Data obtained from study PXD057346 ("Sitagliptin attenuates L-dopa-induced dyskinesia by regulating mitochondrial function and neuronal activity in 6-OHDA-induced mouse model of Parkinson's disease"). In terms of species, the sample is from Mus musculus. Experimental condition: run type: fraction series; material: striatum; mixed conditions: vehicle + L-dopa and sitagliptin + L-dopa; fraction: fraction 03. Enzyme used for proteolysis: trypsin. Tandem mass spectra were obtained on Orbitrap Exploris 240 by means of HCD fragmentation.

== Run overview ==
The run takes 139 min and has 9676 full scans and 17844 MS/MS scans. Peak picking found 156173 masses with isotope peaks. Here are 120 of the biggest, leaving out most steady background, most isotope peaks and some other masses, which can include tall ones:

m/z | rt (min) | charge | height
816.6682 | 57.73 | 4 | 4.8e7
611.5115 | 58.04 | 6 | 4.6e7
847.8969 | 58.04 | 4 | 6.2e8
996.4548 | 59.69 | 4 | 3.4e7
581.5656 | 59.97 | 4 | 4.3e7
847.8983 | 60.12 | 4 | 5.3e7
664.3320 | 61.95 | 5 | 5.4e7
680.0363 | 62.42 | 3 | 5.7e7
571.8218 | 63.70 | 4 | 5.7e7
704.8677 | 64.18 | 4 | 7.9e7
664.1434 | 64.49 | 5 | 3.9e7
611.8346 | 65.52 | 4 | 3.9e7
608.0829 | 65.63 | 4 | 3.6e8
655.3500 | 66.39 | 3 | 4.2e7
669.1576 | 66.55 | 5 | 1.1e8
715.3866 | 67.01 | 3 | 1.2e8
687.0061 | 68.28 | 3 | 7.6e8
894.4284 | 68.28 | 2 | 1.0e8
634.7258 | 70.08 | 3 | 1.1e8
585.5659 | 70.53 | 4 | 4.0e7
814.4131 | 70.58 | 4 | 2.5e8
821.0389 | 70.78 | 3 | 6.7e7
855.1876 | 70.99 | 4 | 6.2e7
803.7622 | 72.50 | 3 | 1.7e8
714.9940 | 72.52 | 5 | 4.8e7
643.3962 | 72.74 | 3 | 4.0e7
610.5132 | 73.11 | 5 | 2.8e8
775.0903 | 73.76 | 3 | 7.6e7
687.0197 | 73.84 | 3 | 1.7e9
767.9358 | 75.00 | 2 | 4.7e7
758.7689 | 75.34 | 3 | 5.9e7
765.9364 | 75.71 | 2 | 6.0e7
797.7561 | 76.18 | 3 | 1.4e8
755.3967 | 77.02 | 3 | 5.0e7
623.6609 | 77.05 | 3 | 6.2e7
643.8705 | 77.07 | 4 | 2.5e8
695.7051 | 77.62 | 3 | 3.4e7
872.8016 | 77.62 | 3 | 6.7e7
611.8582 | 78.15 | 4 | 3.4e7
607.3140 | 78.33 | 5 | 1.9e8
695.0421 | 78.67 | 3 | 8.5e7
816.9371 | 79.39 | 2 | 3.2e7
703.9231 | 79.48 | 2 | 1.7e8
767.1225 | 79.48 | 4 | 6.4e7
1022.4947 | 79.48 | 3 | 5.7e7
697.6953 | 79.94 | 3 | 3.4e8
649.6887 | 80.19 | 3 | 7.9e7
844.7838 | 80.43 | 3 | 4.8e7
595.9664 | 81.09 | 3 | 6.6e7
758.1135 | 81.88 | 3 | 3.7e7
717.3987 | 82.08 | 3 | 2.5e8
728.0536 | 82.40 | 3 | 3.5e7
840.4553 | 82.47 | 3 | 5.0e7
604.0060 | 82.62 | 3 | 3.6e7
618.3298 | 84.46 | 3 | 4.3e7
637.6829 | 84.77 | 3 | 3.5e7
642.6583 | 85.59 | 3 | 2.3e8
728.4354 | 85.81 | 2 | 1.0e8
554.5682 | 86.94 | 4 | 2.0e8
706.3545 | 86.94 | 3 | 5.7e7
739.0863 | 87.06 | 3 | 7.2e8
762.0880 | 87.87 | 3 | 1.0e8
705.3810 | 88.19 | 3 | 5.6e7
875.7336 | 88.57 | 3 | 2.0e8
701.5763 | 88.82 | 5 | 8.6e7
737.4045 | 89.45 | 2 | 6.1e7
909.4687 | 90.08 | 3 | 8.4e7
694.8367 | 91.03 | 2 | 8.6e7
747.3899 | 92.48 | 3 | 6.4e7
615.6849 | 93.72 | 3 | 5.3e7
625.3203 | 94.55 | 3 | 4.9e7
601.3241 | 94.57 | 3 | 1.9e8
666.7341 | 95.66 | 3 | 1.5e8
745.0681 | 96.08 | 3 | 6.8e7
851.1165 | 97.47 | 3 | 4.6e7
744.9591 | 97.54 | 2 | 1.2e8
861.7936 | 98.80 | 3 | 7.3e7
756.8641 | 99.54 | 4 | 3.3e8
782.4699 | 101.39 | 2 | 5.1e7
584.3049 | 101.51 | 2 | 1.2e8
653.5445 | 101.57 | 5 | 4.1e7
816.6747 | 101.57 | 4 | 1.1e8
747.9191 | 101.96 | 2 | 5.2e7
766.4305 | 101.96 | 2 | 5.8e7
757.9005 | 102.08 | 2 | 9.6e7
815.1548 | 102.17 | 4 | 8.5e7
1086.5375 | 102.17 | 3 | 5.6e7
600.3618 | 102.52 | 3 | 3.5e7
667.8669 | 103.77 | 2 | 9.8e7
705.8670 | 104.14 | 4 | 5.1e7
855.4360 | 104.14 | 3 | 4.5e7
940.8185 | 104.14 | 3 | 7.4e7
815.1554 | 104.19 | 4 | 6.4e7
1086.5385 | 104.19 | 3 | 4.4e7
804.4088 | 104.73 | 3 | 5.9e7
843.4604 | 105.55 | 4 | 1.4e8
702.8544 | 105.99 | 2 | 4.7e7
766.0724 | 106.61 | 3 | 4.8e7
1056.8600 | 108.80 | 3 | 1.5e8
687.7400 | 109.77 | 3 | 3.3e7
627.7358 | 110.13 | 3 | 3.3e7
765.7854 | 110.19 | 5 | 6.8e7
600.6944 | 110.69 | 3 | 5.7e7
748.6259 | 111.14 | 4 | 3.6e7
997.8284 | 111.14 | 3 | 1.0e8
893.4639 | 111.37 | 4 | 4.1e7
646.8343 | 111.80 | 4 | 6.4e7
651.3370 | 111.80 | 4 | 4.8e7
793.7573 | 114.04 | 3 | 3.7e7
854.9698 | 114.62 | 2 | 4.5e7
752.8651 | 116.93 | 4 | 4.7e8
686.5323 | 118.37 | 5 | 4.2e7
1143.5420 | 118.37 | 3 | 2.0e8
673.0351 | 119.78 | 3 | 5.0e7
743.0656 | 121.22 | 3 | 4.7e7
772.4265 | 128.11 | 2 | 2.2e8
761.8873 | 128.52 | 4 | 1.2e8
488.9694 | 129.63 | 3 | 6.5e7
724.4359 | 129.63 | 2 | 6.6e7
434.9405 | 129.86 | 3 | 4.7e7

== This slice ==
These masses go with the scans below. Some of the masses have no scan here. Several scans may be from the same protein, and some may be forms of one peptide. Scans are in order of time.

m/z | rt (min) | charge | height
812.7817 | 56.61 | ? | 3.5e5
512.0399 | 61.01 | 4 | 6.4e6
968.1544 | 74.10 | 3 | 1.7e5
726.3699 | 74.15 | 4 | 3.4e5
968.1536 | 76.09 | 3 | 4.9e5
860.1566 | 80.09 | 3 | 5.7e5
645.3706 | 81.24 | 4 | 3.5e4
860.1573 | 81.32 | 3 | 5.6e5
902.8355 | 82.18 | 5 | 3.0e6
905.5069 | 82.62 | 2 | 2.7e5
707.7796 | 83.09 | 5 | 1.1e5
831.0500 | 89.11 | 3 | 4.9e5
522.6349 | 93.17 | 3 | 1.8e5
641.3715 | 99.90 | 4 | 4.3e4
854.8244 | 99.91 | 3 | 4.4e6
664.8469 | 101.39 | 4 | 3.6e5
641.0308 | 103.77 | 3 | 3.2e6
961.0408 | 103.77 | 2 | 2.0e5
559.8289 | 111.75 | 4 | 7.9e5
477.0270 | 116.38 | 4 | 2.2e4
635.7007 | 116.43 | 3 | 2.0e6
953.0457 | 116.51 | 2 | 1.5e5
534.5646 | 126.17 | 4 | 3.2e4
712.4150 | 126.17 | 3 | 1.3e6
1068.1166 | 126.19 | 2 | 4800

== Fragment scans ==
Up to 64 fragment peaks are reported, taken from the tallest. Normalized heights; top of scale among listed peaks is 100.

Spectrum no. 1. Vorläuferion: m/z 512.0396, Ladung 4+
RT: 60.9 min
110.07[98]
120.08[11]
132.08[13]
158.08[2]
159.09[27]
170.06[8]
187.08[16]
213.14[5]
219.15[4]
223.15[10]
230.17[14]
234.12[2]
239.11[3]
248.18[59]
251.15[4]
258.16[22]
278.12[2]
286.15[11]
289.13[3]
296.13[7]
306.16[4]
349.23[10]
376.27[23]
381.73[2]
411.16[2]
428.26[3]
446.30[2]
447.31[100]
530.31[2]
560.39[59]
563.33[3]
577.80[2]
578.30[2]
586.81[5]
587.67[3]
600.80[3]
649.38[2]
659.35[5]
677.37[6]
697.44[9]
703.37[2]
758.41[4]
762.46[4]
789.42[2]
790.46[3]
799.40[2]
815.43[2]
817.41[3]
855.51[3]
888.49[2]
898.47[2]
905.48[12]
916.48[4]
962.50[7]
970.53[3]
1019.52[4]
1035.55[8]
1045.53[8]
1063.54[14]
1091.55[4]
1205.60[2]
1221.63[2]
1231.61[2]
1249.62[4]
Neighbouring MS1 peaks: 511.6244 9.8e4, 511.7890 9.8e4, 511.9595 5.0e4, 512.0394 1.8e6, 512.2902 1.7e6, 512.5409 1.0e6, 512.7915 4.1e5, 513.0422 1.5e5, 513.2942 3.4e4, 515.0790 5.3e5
Possible sequences:
* [TMT6plex]-VWFVSNIDGTHIAK[TMT6plex] - 90%
Peak assignments:
mz,ion
447.31,y2
110.07,imm H
560.39,y3
159.09,imm W
376.27,y1
230.17,tag ion
120.08,imm F
349.23,y4++
223.15,internal HI-CO
697.44,y4
296.13,internal GTH
251.15,internal HI
855.51,y6
428.26,y6++
970.53,y7
239.11,internal TH
411.16,internal DGTH
278.12,internal GTH-H2O

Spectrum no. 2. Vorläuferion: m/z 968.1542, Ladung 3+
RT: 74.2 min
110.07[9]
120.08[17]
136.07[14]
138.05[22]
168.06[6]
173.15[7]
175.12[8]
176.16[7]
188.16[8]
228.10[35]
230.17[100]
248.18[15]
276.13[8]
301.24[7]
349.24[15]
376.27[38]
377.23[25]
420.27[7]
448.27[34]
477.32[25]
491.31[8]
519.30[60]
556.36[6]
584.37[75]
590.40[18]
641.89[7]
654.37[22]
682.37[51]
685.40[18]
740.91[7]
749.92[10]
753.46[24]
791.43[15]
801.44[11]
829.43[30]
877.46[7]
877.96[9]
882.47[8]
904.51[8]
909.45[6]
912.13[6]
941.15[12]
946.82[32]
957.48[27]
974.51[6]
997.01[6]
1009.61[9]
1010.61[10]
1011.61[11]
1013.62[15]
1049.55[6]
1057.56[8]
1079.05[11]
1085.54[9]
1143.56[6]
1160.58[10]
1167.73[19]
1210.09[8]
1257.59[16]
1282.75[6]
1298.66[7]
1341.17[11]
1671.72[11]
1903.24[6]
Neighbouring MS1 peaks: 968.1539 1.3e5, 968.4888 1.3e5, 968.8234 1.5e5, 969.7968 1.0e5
Possible sequences:
* [TMT6plex]-FAAYFQQGDM[Oxidation]ESN[Deamidated]GK[TMT6plex]YITK[TMT6plex] - 99%
Peak assignments:
mz,ion
230.17,tag ion
584.37,y6++
519.30,b3
682.37,b4
376.27,y1
448.27,b2
946.82,p-CH4SO+++
829.43,b5
957.48,b6
377.23,b1
477.32,y2
753.46,y4
654.37,a4
1167.73,y6
685.40,y8++
590.40,y3
120.08,imm F
1257.59,b9
349.24,a1
136.07,imm Y
801.44,a5
1671.72,b13-CH4SO
749.92,y9++
1085.54,b7
491.31,a3
1057.56,a7
276.13,internal FQ
740.91,y9-H2O++
641.89,y7++
877.46,y12-CH4SO++
420.27,a2
1282.75,y7
909.45,y12++

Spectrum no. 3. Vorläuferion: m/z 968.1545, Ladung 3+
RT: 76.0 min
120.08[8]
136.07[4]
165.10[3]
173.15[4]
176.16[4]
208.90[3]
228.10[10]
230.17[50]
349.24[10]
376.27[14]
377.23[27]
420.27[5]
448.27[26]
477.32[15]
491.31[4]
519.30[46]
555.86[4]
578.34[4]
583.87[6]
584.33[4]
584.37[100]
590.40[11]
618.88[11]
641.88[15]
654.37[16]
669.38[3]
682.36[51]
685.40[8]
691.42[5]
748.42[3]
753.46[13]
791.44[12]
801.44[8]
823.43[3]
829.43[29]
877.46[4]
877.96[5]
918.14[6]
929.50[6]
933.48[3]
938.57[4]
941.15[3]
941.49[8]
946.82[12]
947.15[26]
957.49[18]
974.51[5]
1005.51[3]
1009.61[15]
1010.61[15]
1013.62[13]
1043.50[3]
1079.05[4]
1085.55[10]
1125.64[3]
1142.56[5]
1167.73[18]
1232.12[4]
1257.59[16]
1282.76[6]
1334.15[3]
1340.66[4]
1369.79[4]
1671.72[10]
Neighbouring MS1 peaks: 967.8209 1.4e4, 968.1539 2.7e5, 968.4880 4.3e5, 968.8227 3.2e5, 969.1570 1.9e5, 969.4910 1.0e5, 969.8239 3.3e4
Same precursor as scan 2, but 2 min later. The peaks in common include scan 2's y2, y3, y4, y6, y6++, y7, y7++ and y8++.
Possible sequences:
* [TMT6plex]-FAAYFQQGDM[Oxidation]ESN[Deamidated]GK[TMT6plex]YITK[TMT6plex] - 90%
Peak assignments:
mz,ion
584.37,y6++
682.36,b4
230.17,tag ion
519.30,b3
829.43,b5
377.23,b1
448.27,b2
947.15,p-CH4SO+++ isotope
1167.73,y6
957.49,b6
654.37,a4
1257.59,b9
477.32,y2
641.88,y7++
376.27,y1
753.46,y4
791.44,y10-CH4SO++
946.82,p-CH4SO+++
590.40,y3
1671.72,b13-CH4SO
349.24,a1
1085.55,b7
801.44,a5
120.08,imm F
685.40,y8++
1282.76,y7
929.50,a6
691.42,internal GK[TMT6plex]YI
1142.56,b8
420.27,a2
136.07,imm Y
1369.79,y8
578.34,internal GK[TMT6plex]Y
491.31,a3
555.86,y5++
823.43,y10++

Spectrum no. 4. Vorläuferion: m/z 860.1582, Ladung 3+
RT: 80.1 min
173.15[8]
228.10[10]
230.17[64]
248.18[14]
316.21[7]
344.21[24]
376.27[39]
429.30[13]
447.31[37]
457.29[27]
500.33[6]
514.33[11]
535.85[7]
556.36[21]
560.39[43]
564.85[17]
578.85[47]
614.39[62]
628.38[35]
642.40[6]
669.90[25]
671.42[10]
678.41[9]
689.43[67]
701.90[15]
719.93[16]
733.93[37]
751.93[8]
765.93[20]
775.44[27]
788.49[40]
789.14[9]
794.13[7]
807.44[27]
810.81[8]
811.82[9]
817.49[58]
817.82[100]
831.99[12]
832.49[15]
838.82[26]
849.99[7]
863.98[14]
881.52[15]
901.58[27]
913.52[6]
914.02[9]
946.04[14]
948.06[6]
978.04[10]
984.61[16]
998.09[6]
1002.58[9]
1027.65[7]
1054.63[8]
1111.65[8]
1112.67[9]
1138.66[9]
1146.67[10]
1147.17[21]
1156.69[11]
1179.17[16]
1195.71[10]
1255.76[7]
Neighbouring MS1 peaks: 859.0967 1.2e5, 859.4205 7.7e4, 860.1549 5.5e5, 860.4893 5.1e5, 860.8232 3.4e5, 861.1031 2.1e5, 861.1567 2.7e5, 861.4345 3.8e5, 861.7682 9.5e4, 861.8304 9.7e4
Possible sequences:
* [TMT6plex]-NLVNK[TMT6plex]EVM[Oxidation]QM[Oxidation]LVELAK[TMT6plex] - 99%
Peak assignments:
mz,ion
689.43,y4
230.17,tag ion
578.85,b6++
560.39,y3
788.49,y5
376.27,y1
447.31,y2
628.38,b7++
901.58,y6
457.29,b2
838.82,p-CH4SO+++
344.21,b1
556.36,b3
765.93,b9++
984.61,y7-CH4SO
701.90,b8++
429.30,a2
1156.69,b6
514.33,b5++
671.42,y4-H2O
1112.67,y8-CH4SO
1255.76,b7
1027.65,b5
316.21,a1

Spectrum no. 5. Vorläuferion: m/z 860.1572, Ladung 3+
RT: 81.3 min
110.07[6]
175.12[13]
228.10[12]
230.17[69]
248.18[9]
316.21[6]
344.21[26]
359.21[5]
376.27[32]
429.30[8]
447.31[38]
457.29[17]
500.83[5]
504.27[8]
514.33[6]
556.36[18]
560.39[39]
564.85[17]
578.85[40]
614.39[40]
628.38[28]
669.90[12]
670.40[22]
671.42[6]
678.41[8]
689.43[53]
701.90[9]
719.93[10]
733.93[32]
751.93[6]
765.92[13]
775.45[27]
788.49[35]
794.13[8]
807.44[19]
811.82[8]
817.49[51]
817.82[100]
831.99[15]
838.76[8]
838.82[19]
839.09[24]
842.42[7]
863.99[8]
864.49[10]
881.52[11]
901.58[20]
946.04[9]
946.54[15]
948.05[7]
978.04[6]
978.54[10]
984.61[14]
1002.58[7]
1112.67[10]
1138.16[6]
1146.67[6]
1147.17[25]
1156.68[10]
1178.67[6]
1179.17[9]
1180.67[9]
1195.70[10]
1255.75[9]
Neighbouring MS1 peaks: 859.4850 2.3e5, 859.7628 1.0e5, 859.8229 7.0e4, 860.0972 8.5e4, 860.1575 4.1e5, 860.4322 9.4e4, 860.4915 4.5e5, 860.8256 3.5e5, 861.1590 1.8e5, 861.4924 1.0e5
The same precursor as scan 4. Recurring here: that scan's b8++, b9++, y1, y2, y3, y4, y5 and y6.
Possible sequences:
* [TMT6plex]-NLVNK[TMT6plex]EVM[Oxidation]QM[Oxidation]LVELAK[TMT6plex] - 99%
Peak assignments:
mz,ion
230.17,tag ion
689.43,y4
578.85,b6++
560.39,y3
447.31,y2
788.49,y5
376.27,y1
628.38,b7++
344.21,b1
670.40,b4
901.58,y6
838.82,p-CH4SO+++
556.36,b3
457.29,b2
984.61,y7-CH4SO
765.92,b9++
1156.68,b6
1112.67,y8-CH4SO
1255.75,b7
701.90,b8++
429.30,a2
514.33,b5++
316.21,a1
671.42,y4-H2O

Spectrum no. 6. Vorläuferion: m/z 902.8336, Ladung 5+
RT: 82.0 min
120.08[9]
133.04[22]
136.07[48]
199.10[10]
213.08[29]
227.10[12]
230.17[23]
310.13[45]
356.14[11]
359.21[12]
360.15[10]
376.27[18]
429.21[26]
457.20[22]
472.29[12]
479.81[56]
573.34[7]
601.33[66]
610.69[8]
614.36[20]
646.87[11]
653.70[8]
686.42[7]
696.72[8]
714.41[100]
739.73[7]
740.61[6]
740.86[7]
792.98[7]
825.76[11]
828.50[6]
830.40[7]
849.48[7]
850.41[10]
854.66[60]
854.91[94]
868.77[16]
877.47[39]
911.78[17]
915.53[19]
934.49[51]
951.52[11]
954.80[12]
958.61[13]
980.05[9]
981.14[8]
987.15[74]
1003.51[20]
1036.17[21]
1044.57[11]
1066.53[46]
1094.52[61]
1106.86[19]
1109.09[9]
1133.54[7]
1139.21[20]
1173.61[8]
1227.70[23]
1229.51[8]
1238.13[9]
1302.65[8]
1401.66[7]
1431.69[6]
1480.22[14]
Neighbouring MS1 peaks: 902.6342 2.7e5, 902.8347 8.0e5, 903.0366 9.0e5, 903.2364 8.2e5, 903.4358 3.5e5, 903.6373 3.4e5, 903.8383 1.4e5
Possible sequences:
* [TMT6plex]-EIELYGC[Carbamidomethyl]PPDFPEEEEEEEESSAK[TMT6plex]PGDIVVRDK[TMT6plex] with an M+1 precursor - 99%
Peak assignments:
mz,ion
714.41,b4
987.15,y22+++
601.33,b3
1094.52,b7
479.81,y6++
934.49,b6
136.07,imm Y
1066.53,a7
310.13,internal PPD
877.47,b5
213.08,internal PD
230.17,tag ion
1227.70,y9
133.04,imm C(cam)
457.20,internal PPDF
1036.17,y23+++
614.36,y9++
1139.21,y26+++
1106.86,y25+++
915.53,y13++
376.27,y1
911.78,y20+++
868.77,y19+++
1480.22,y22++
958.61,y6
359.21,b1
954.80,y21+++
472.29,b2
227.10,internal PE
825.76,y18+++
1044.57,y15++
356.14,internal PEE
360.15,internal PDF
199.10,internal PE-CO
1109.09,y16++
120.08,imm F
1238.13,y18++
980.05,y14++
696.72,y15+++
1173.61,y17++
610.69,y13+++
1302.65,y19++
653.70,y14+++
849.48,a5
686.42,a4
739.73,y16+++
573.34,a3
792.98,y10++
828.50,y11++
1431.69,y21++

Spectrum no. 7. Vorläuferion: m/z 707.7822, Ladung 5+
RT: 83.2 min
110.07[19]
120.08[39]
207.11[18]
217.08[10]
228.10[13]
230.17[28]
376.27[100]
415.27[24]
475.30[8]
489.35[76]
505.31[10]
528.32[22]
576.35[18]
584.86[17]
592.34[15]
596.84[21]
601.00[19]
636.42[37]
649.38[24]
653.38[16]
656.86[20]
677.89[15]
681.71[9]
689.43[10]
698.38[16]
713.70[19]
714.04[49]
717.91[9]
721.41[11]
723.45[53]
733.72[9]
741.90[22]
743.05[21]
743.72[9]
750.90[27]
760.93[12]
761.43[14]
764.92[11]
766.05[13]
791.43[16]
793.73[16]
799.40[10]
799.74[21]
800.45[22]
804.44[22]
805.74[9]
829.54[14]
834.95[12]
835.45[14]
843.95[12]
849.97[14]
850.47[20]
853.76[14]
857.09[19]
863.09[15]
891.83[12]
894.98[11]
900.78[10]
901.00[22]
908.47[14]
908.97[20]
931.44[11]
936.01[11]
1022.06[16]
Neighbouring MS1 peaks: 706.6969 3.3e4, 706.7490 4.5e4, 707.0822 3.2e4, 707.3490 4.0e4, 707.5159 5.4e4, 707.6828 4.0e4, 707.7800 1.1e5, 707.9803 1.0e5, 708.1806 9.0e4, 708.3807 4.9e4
Possible sequences:
* [TMT6plex]-K[TMT6plex]IEPELEGSSAVTSHDSSTNGLISFIK[TMT6plex] with an M+1 precursor - 85%
* [TMT6plex]-K[TMT6plex]IEPELEGSSAVTSHDSSTN[Deamidated]GLISFIK[TMT6plex] - 10%
A deamidated peptide is hard to tell from a heavier isotope of the unmodified one.
Peak assignments under the best match:
mz,ion
376.27,y1
489.35,y2
723.45,y4
714.04,b16+++ isotope
120.08,imm F
636.42,y3
230.17,tag ion
415.27,b3++
649.38,b7++
800.45,b11++
528.32,b5++
850.47,b12++ isotope
713.70,b16+++
110.07,imm H
576.35,b6-NH3++
584.86,b6++
791.43,b11-H2O++
677.89,b8++
849.97,b12++
829.54,b3
764.92,b10++
721.41,b9++

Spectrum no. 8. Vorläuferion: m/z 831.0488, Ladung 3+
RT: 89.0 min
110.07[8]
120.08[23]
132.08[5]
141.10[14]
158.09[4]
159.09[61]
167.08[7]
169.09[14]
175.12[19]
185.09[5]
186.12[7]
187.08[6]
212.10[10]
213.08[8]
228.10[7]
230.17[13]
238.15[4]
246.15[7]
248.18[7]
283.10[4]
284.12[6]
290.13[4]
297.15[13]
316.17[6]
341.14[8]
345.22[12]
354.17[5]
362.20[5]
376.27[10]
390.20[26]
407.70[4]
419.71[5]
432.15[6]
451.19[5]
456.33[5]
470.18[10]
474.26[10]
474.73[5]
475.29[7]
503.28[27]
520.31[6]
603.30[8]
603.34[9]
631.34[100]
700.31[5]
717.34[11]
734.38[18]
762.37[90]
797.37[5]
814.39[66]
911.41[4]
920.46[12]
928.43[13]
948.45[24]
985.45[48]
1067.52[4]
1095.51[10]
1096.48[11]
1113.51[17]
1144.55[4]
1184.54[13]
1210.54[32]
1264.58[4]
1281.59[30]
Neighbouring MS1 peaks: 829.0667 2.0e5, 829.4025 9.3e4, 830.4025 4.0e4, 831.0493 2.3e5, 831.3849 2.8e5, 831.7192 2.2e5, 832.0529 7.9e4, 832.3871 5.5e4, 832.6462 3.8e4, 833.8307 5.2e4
Possible sequences:
* [TMT6plex]-C[Carbamidomethyl]IQMWFDPAQGNPNEEVAR - 99%
Peak assignments:
mz,ion
631.34,b3
762.37,b4
814.39,y7
159.09,imm W
985.45,y9
1210.54,b7
1281.59,y12
503.28,b2
390.20,b1
948.45,b5
120.08,imm F
175.12,y1
734.38,a4
1113.51,y10
169.09,internal PA
141.10,internal PA-CO
928.43,y8
1184.54,y11
230.17,tag ion
297.15,internal PAQ
920.46,a5
345.22,y3
1096.48,y10-NH3
717.34,y6
1095.51,y10-H2O
474.26,y4
212.10,internal NP
470.18,internal PNEE
603.34,a3
213.08,internal DP
341.14,internal PNE
603.30,y5
475.29,a2
246.15,y2
284.12,internal DPA
362.20,a1
700.31,y6-NH3
797.37,y7-NH3
185.09,internal DP-CO
354.17,internal PAQG
911.41,y8-NH3
158.09,y1-NH3
1264.58,y12-NH3
407.70,y7++

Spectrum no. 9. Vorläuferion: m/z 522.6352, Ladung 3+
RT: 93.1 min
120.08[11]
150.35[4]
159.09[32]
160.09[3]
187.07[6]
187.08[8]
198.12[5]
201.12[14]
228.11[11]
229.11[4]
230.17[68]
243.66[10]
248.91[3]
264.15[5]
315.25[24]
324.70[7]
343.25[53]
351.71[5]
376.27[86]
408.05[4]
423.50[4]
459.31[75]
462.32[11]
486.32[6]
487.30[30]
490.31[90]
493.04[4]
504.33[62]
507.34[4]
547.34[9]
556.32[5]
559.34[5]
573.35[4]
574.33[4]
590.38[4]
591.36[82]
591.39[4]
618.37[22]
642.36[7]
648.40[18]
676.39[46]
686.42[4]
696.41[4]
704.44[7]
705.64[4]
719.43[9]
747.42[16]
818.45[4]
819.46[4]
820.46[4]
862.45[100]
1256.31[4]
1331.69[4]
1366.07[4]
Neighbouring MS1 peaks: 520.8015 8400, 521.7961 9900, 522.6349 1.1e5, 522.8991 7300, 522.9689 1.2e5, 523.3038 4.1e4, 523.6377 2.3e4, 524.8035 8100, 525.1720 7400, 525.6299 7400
Possible sequences:
* [TMT6plex]-LFWADLSQK[TMT6plex] - 99%
Peak assignments:
mz,ion
862.45,b5
490.31,b2
376.27,y1
591.36,y3
230.17,tag ion
504.33,y2
343.25,b1
676.39,b3
159.09,imm W
487.30,y2-NH3
315.25,a1
648.40,a3
747.42,b4
201.12,internal LS
120.08,imm F
462.32,a2
719.43,a4
704.44,y4
486.32,y2-H2O
187.07,internal AD
573.35,y3-H2O
686.42,y4-H2O
819.46,y5
574.33,y3-NH3
229.11,internal DL

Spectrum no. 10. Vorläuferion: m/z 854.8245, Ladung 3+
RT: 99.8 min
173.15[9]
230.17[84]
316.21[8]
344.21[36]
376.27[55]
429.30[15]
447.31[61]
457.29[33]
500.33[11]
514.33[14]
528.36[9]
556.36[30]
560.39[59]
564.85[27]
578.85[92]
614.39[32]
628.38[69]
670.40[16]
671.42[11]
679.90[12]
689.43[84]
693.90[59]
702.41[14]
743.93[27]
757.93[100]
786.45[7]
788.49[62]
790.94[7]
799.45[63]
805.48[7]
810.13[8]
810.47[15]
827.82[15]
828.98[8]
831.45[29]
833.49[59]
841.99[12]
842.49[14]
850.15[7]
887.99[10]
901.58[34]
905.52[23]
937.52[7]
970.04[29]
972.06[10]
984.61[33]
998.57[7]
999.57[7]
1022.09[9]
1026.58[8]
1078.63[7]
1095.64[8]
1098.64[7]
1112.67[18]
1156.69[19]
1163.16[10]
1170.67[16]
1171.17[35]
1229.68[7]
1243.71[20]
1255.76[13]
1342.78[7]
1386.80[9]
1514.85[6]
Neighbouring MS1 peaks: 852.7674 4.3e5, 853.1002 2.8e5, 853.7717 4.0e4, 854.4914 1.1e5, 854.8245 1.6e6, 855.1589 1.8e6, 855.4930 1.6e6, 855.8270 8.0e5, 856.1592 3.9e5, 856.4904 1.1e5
Compared with scan 5, this peptide measures about 16.00 Da lighter. Recurring here: that scan's b7, b7++, y1, y2, y3, y4, y5 and y6. Moved by the same mass, divided by the ion's charge: scan 5's b8++ to 693.90, b9++ to 757.93.
Possible sequences:
* [TMT6plex]-NLVNK[TMT6plex]EVMQM[Oxidation]LVELAK[TMT6plex] - 99%
Peak assignments:
mz,ion
757.93,b9++
578.85,b6++
689.43,y4
230.17,tag ion
628.38,b7++
788.49,y5
447.31,y2
560.39,y3
693.90,b8++
833.49,p-CH4SO+++
376.27,y1
344.21,b1
901.58,y6
984.61,y7-CH4SO
457.29,b2
556.36,b3
831.45,b10++
1243.71,y9-CH4SO
1156.69,b6
1112.67,y8-CH4SO
670.40,b4
429.30,a2
514.33,b5++
1255.76,b7
671.42,y4-H2O
887.99,b11++
528.36,a3
1386.80,b8
316.21,a1
937.52,b12++
1342.78,y10-CH4SO
1514.85,b9

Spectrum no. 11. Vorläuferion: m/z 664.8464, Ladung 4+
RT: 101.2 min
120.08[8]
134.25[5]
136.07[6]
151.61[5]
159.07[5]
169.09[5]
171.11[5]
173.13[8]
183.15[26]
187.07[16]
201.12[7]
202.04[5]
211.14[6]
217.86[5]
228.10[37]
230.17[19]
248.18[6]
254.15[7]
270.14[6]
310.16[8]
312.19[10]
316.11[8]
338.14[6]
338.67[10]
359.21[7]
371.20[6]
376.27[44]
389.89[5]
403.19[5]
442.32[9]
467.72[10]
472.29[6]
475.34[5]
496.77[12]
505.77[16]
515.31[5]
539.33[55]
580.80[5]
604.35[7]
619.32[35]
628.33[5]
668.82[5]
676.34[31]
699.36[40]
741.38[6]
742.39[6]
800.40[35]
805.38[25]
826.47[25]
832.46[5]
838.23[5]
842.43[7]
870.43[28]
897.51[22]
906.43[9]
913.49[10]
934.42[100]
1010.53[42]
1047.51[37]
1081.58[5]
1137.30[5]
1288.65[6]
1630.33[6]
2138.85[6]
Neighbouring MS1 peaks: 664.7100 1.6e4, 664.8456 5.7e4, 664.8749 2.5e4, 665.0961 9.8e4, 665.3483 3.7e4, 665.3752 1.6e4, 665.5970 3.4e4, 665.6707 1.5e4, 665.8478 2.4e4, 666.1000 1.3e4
Possible sequences:
* [TMT6plex]-ELM[Oxidation]GEEILGASLSAPLTC[Carbamidomethyl]YK[TMT6plex] - 99%
Peak assignments:
mz,ion
934.42,b6
539.33,y2
376.27,y1
1010.53,y6
699.36,y3
1047.51,b7
800.40,y4
619.32,b3
676.34,b4
870.43,b6-CH4SO
183.15,internal PL-CO
805.38,b5
230.17,tag ion
187.07,internal GE
505.77,y6++
496.77,y6-H2O++
312.19,internal PLT
913.49,y5
906.43,a6
316.11,internal GEE
173.13,internal SL-CO
359.21,b1
201.12,internal SL
472.29,b2
136.07,imm Y
741.38,b5-CH4SO
211.14,internal PL
1288.65,b10
1081.58,y7
159.07,internal AS
171.11,internal LG
169.09,internal AP

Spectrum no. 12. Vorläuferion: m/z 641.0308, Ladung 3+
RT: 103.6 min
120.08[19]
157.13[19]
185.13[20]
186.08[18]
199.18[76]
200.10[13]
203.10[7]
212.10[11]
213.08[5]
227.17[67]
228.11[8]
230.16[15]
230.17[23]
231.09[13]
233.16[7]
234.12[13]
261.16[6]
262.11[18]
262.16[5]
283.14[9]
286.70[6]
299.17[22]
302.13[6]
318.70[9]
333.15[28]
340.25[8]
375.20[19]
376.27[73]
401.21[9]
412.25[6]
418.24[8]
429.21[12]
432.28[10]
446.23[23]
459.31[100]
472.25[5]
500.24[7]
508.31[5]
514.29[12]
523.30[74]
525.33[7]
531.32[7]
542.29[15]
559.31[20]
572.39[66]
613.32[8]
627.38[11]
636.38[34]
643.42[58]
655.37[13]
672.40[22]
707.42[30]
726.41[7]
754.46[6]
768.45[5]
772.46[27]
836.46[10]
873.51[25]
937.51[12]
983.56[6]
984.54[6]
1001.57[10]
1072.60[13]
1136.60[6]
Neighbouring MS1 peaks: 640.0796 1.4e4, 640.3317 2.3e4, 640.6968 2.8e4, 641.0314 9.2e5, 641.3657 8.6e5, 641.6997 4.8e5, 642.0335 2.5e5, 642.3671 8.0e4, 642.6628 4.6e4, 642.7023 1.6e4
Possible sequences:
* ILLANFLAQTEALM[Oxidation]K[TMT6plex] - 99%
Peak assignments:
mz,ion
459.31,y2-CH4SO
199.18,a2
523.30,y2
376.27,y1
227.17,b2
572.39,y3-CH4SO
643.42,y4-CH4SO
636.38,y3
707.42,y4
333.15,internal ANF
772.46,y5-CH4SO
873.51,y6-CH4SO
446.23,internal LANF
230.17,tag ion
672.40,b6
299.17,internal LAN
375.20,internal NFL
120.08,imm F
230.16,y2-CH4SO++
1072.60,y8-CH4SO
655.37,b6-NH3
937.51,y6
1001.57,y7-CH4SO
836.46,y5
318.70,y3++
340.25,b3
525.33,b5
302.13,internal TEA
286.70,y3-CH4SO++
412.25,internal LLAN
1136.60,y8
768.45,b7-NH3
262.16,y2++
508.31,b5-NH3

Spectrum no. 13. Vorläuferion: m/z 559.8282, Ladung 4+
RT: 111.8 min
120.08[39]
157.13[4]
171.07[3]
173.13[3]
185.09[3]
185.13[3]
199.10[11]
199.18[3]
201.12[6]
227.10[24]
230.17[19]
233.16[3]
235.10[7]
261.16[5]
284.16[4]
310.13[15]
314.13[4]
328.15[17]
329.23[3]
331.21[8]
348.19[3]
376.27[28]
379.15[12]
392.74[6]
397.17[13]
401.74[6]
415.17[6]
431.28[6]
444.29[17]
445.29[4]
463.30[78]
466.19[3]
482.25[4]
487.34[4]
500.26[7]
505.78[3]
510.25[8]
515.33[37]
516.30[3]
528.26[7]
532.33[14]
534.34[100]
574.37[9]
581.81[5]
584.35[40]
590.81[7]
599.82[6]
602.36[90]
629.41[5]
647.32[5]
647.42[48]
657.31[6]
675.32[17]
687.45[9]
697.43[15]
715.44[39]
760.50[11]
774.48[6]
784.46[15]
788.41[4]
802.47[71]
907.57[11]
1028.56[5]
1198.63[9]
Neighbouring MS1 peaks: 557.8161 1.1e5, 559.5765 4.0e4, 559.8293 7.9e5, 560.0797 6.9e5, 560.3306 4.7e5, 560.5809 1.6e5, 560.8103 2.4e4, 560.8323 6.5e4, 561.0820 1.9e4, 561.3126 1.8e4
Possible sequences:
* [TMT6plex]-TLASLSPETSLFIIASK[TMT6plex] - 99%
Peak assignments:
mz,ion
534.34,y3
602.36,b4
463.30,y2
802.47,b6
647.42,y4
584.35,b4-H2O
120.08,imm F
715.44,b5
515.33,b3
376.27,y1
227.10,internal PE
230.17,tag ion
444.29,b2
675.32,internal PETSLF
328.15,internal PET
310.13,internal PET-H2O
784.46,b6-H2O
697.43,b5-H2O
760.50,y5
199.10,internal PE-CO
907.57,y6
1198.63,b10-H2O
574.37,a4
687.45,a5
331.21,b1
528.26,internal PETSL
415.17,internal SPET
774.48,a6
201.12,internal SL
1028.56,b8
629.41,y4-H2O
261.16,internal LF
445.29,y2-H2O
487.34,a3
157.13,internal LA-CO
314.13,internal SPE
348.19,internal SLF
185.13,internal LA
233.16,internal LF-CO
173.13,internal SL-CO
185.09,internal SP

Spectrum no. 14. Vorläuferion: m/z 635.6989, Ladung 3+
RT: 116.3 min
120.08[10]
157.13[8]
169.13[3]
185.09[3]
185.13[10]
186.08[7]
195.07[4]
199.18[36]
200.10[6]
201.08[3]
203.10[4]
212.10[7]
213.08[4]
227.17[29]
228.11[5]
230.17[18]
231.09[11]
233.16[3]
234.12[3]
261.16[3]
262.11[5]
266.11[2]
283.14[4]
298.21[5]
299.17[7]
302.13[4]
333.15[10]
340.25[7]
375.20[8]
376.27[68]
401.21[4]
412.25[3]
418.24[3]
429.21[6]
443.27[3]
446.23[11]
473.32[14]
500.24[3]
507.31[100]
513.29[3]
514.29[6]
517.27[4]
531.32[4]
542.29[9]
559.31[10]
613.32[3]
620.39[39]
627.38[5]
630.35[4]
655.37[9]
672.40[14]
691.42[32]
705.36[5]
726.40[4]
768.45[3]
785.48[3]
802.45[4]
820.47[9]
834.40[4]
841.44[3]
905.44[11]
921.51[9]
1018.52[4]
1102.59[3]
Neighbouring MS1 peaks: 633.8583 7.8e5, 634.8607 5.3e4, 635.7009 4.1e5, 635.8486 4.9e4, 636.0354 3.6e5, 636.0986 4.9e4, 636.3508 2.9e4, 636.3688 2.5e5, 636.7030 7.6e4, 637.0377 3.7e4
Relative to scan 12, the neutral mass is about 16.00 Da lighter. Shared peaks include that scan's b2, b3, b6 and y1. Shifted by that mass: scan 12's y2 to 507.31, y3 to 620.39, y4 to 691.42, y5 to 820.47, y6 to 921.51.
Possible sequences:
* ILLANFLAQTEALMK[TMT6plex] - 99%
Peak assignments:
mz,ion
507.31,y2
376.27,y1
620.39,y3
199.18,a2
691.42,y4
227.17,b2
230.17,tag ion
672.40,b6
231.09,internal TE
446.23,internal LANF
333.15,internal ANF
120.08,imm F
185.13,internal LA
820.47,y5
921.51,y6
655.37,b6-NH3
375.20,internal NFL
157.13,internal LA-CO
299.17,internal LAN
340.25,b3
186.08,internal AN
200.10,internal AQ
298.21,internal LLA
262.11,internal NF
302.13,internal TEA
213.08,internal TE-H2O
203.10,internal TE-CO
802.45,y5-H2O
234.12,internal NF-CO
412.25,internal LLAN
768.45,b7-NH3
785.48,b7
261.16,internal FL
1102.59,y8-H2O
201.08,internal EA
233.16,internal FL-CO

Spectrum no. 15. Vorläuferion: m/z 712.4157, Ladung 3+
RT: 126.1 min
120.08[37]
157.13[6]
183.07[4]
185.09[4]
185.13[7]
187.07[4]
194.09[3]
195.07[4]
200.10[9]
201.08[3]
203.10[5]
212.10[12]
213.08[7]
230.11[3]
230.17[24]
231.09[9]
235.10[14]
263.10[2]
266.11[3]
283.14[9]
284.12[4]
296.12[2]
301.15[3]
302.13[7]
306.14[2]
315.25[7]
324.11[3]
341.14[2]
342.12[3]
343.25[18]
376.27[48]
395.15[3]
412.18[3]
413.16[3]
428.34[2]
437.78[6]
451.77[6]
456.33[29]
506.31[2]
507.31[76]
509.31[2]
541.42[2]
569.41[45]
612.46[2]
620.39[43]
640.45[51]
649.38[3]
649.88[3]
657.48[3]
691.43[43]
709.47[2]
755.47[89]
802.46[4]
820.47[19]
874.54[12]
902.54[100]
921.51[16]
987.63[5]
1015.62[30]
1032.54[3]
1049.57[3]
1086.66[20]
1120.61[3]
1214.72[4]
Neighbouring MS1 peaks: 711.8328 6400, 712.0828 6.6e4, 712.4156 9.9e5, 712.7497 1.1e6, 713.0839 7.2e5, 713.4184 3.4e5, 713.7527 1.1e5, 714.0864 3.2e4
Compared with scan 14, this peptide measures about 230.15 Da heavier. Recurring here: scan 14's y1, y2, y3, y4, y5 and y6. Moved by the same mass: that scan's b6 to 902.54, b7 to 1015.62.
Possible sequences:
* [TMT6plex]-ILLAN[Deamidated]FLAQTEALMK[TMT6plex] - 99%
Peak assignments:
mz,ion
902.54,b6
755.47,b5
507.31,y2
640.45,b4
376.27,y1
569.41,b3
620.39,y3
691.43,y4
120.08,imm F
1015.62,b7
456.33,b2
230.17,tag ion
1086.66,b8
820.47,y5
343.25,b1
921.51,y6
235.10,internal N[Deamidated]F-CO
874.54,a6
212.10,internal QT-H2O
231.09,internal TE
283.14,internal AQT-H2O
200.10,internal AQ
302.13,internal TEA
213.08,internal TE-H2O
185.13,internal LA
315.25,a1
157.13,internal LA-CO
987.63,a7
203.10,internal TE-CO
284.12,internal TEA-H2O
802.46,y5-H2O
183.07,internal EA-H2O
187.07,internal AN[Deamidated]
1214.72,b9
1032.54,y7-NH3
230.11,internal QT
1049.57,y7
201.08,internal EA
1120.61,y8
301.15,internal AQT
541.42,a3
612.46,a4
263.10,internal N[Deamidated]F
428.34,a2

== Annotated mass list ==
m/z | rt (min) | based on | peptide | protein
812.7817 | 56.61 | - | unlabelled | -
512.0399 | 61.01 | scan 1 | [TMT6plex]-VWFVSNIDGTHIAK[TMT6plex] | Gpi
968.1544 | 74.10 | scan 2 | [TMT6plex]-FAAYFQQGDM[Oxidation]ESN[Deamidated]GK[TMT6plex]YITK[TMT6plex] | Gpi
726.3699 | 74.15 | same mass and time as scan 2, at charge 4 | [TMT6plex]-FAAYFQQGDM[Oxidation]ESN[Deamidated]GK[TMT6plex]YITK[TMT6plex] | Gpi
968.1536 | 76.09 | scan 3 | [TMT6plex]-FAAYFQQGDM[Oxidation]ESN[Deamidated]GK[TMT6plex]YITK[TMT6plex] | Gpi
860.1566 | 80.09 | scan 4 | [TMT6plex]-NLVNK[TMT6plex]EVM[Oxidation]QM[Oxidation]LVELAK[TMT6plex] | Gpi
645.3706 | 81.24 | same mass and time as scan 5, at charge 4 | [TMT6plex]-NLVNK[TMT6plex]EVM[Oxidation]QM[Oxidation]LVELAK[TMT6plex] | Gpi
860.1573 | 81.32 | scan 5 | [TMT6plex]-NLVNK[TMT6plex]EVM[Oxidation]QM[Oxidation]LVELAK[TMT6plex] | Gpi
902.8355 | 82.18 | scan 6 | [TMT6plex]-EIELYGC[Carbamidomethyl]PPDFPEEEEEEEESSAK[TMT6plex]PGDIVVRDK[TMT6plex] with an M+1 precursor | Lars1
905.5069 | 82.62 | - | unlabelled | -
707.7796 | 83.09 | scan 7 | [TMT6plex]-K[TMT6plex]IEPELEGSSAVTSHDSSTNGLISFIK[TMT6plex] with an M+1 precursor | Gpi
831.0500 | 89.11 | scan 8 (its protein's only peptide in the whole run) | [TMT6plex]-C[Carbamidomethyl]IQMWFDPAQGNPNEEVAR | Folr1 (rests on one peptide)
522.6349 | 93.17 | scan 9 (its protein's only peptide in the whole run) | [TMT6plex]-LFWADLSQK[TMT6plex] | Vldlr (rests on one peptide)
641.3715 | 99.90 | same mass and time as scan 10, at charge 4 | [TMT6plex]-NLVNK[TMT6plex]EVMQM[Oxidation]LVELAK[TMT6plex] | Gpi
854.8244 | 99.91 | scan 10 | [TMT6plex]-NLVNK[TMT6plex]EVMQM[Oxidation]LVELAK[TMT6plex] | Gpi
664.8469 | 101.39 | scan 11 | [TMT6plex]-ELM[Oxidation]GEEILGASLSAPLTC[Carbamidomethyl]YK[TMT6plex] | Lars1
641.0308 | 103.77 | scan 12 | ILLANFLAQTEALM[Oxidation]K[TMT6plex] | Gpi
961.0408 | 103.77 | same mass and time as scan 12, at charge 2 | ILLANFLAQTEALM[Oxidation]K[TMT6plex] | Gpi
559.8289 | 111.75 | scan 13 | [TMT6plex]-TLASLSPETSLFIIASK[TMT6plex] | Gpi
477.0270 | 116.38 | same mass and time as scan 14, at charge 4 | ILLANFLAQTEALMK[TMT6plex] | Gpi
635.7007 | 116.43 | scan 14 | ILLANFLAQTEALMK[TMT6plex] | Gpi
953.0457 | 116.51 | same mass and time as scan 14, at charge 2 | ILLANFLAQTEALMK[TMT6plex] | Gpi
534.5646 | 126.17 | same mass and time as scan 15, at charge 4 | [TMT6plex]-ILLAN[Deamidated]FLAQTEALMK[TMT6plex] | Gpi
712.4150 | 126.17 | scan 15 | [TMT6plex]-ILLAN[Deamidated]FLAQTEALMK[TMT6plex] | Gpi
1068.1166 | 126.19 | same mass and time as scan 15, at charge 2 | [TMT6plex]-ILLAN[Deamidated]FLAQTEALMK[TMT6plex] | Gpi

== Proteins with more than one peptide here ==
- Scans 1, 2, 3, 4, 5, 7, 10, 12, 13, 14 and 15: 6 peptides of Glucose-6-phosphate isomerase (Gpi, P06745). These scans cover residues 58-73, 181-211, 348-366, 424-438 and 524-550 of its 558 residues.
- Scans 6 and 11: 2 peptides of Leucine--tRNA ligase, cytoplasmic (Lars1, Q8BMJ2). These scans cover residues 109-141 and 353-372 of its 1178 residues.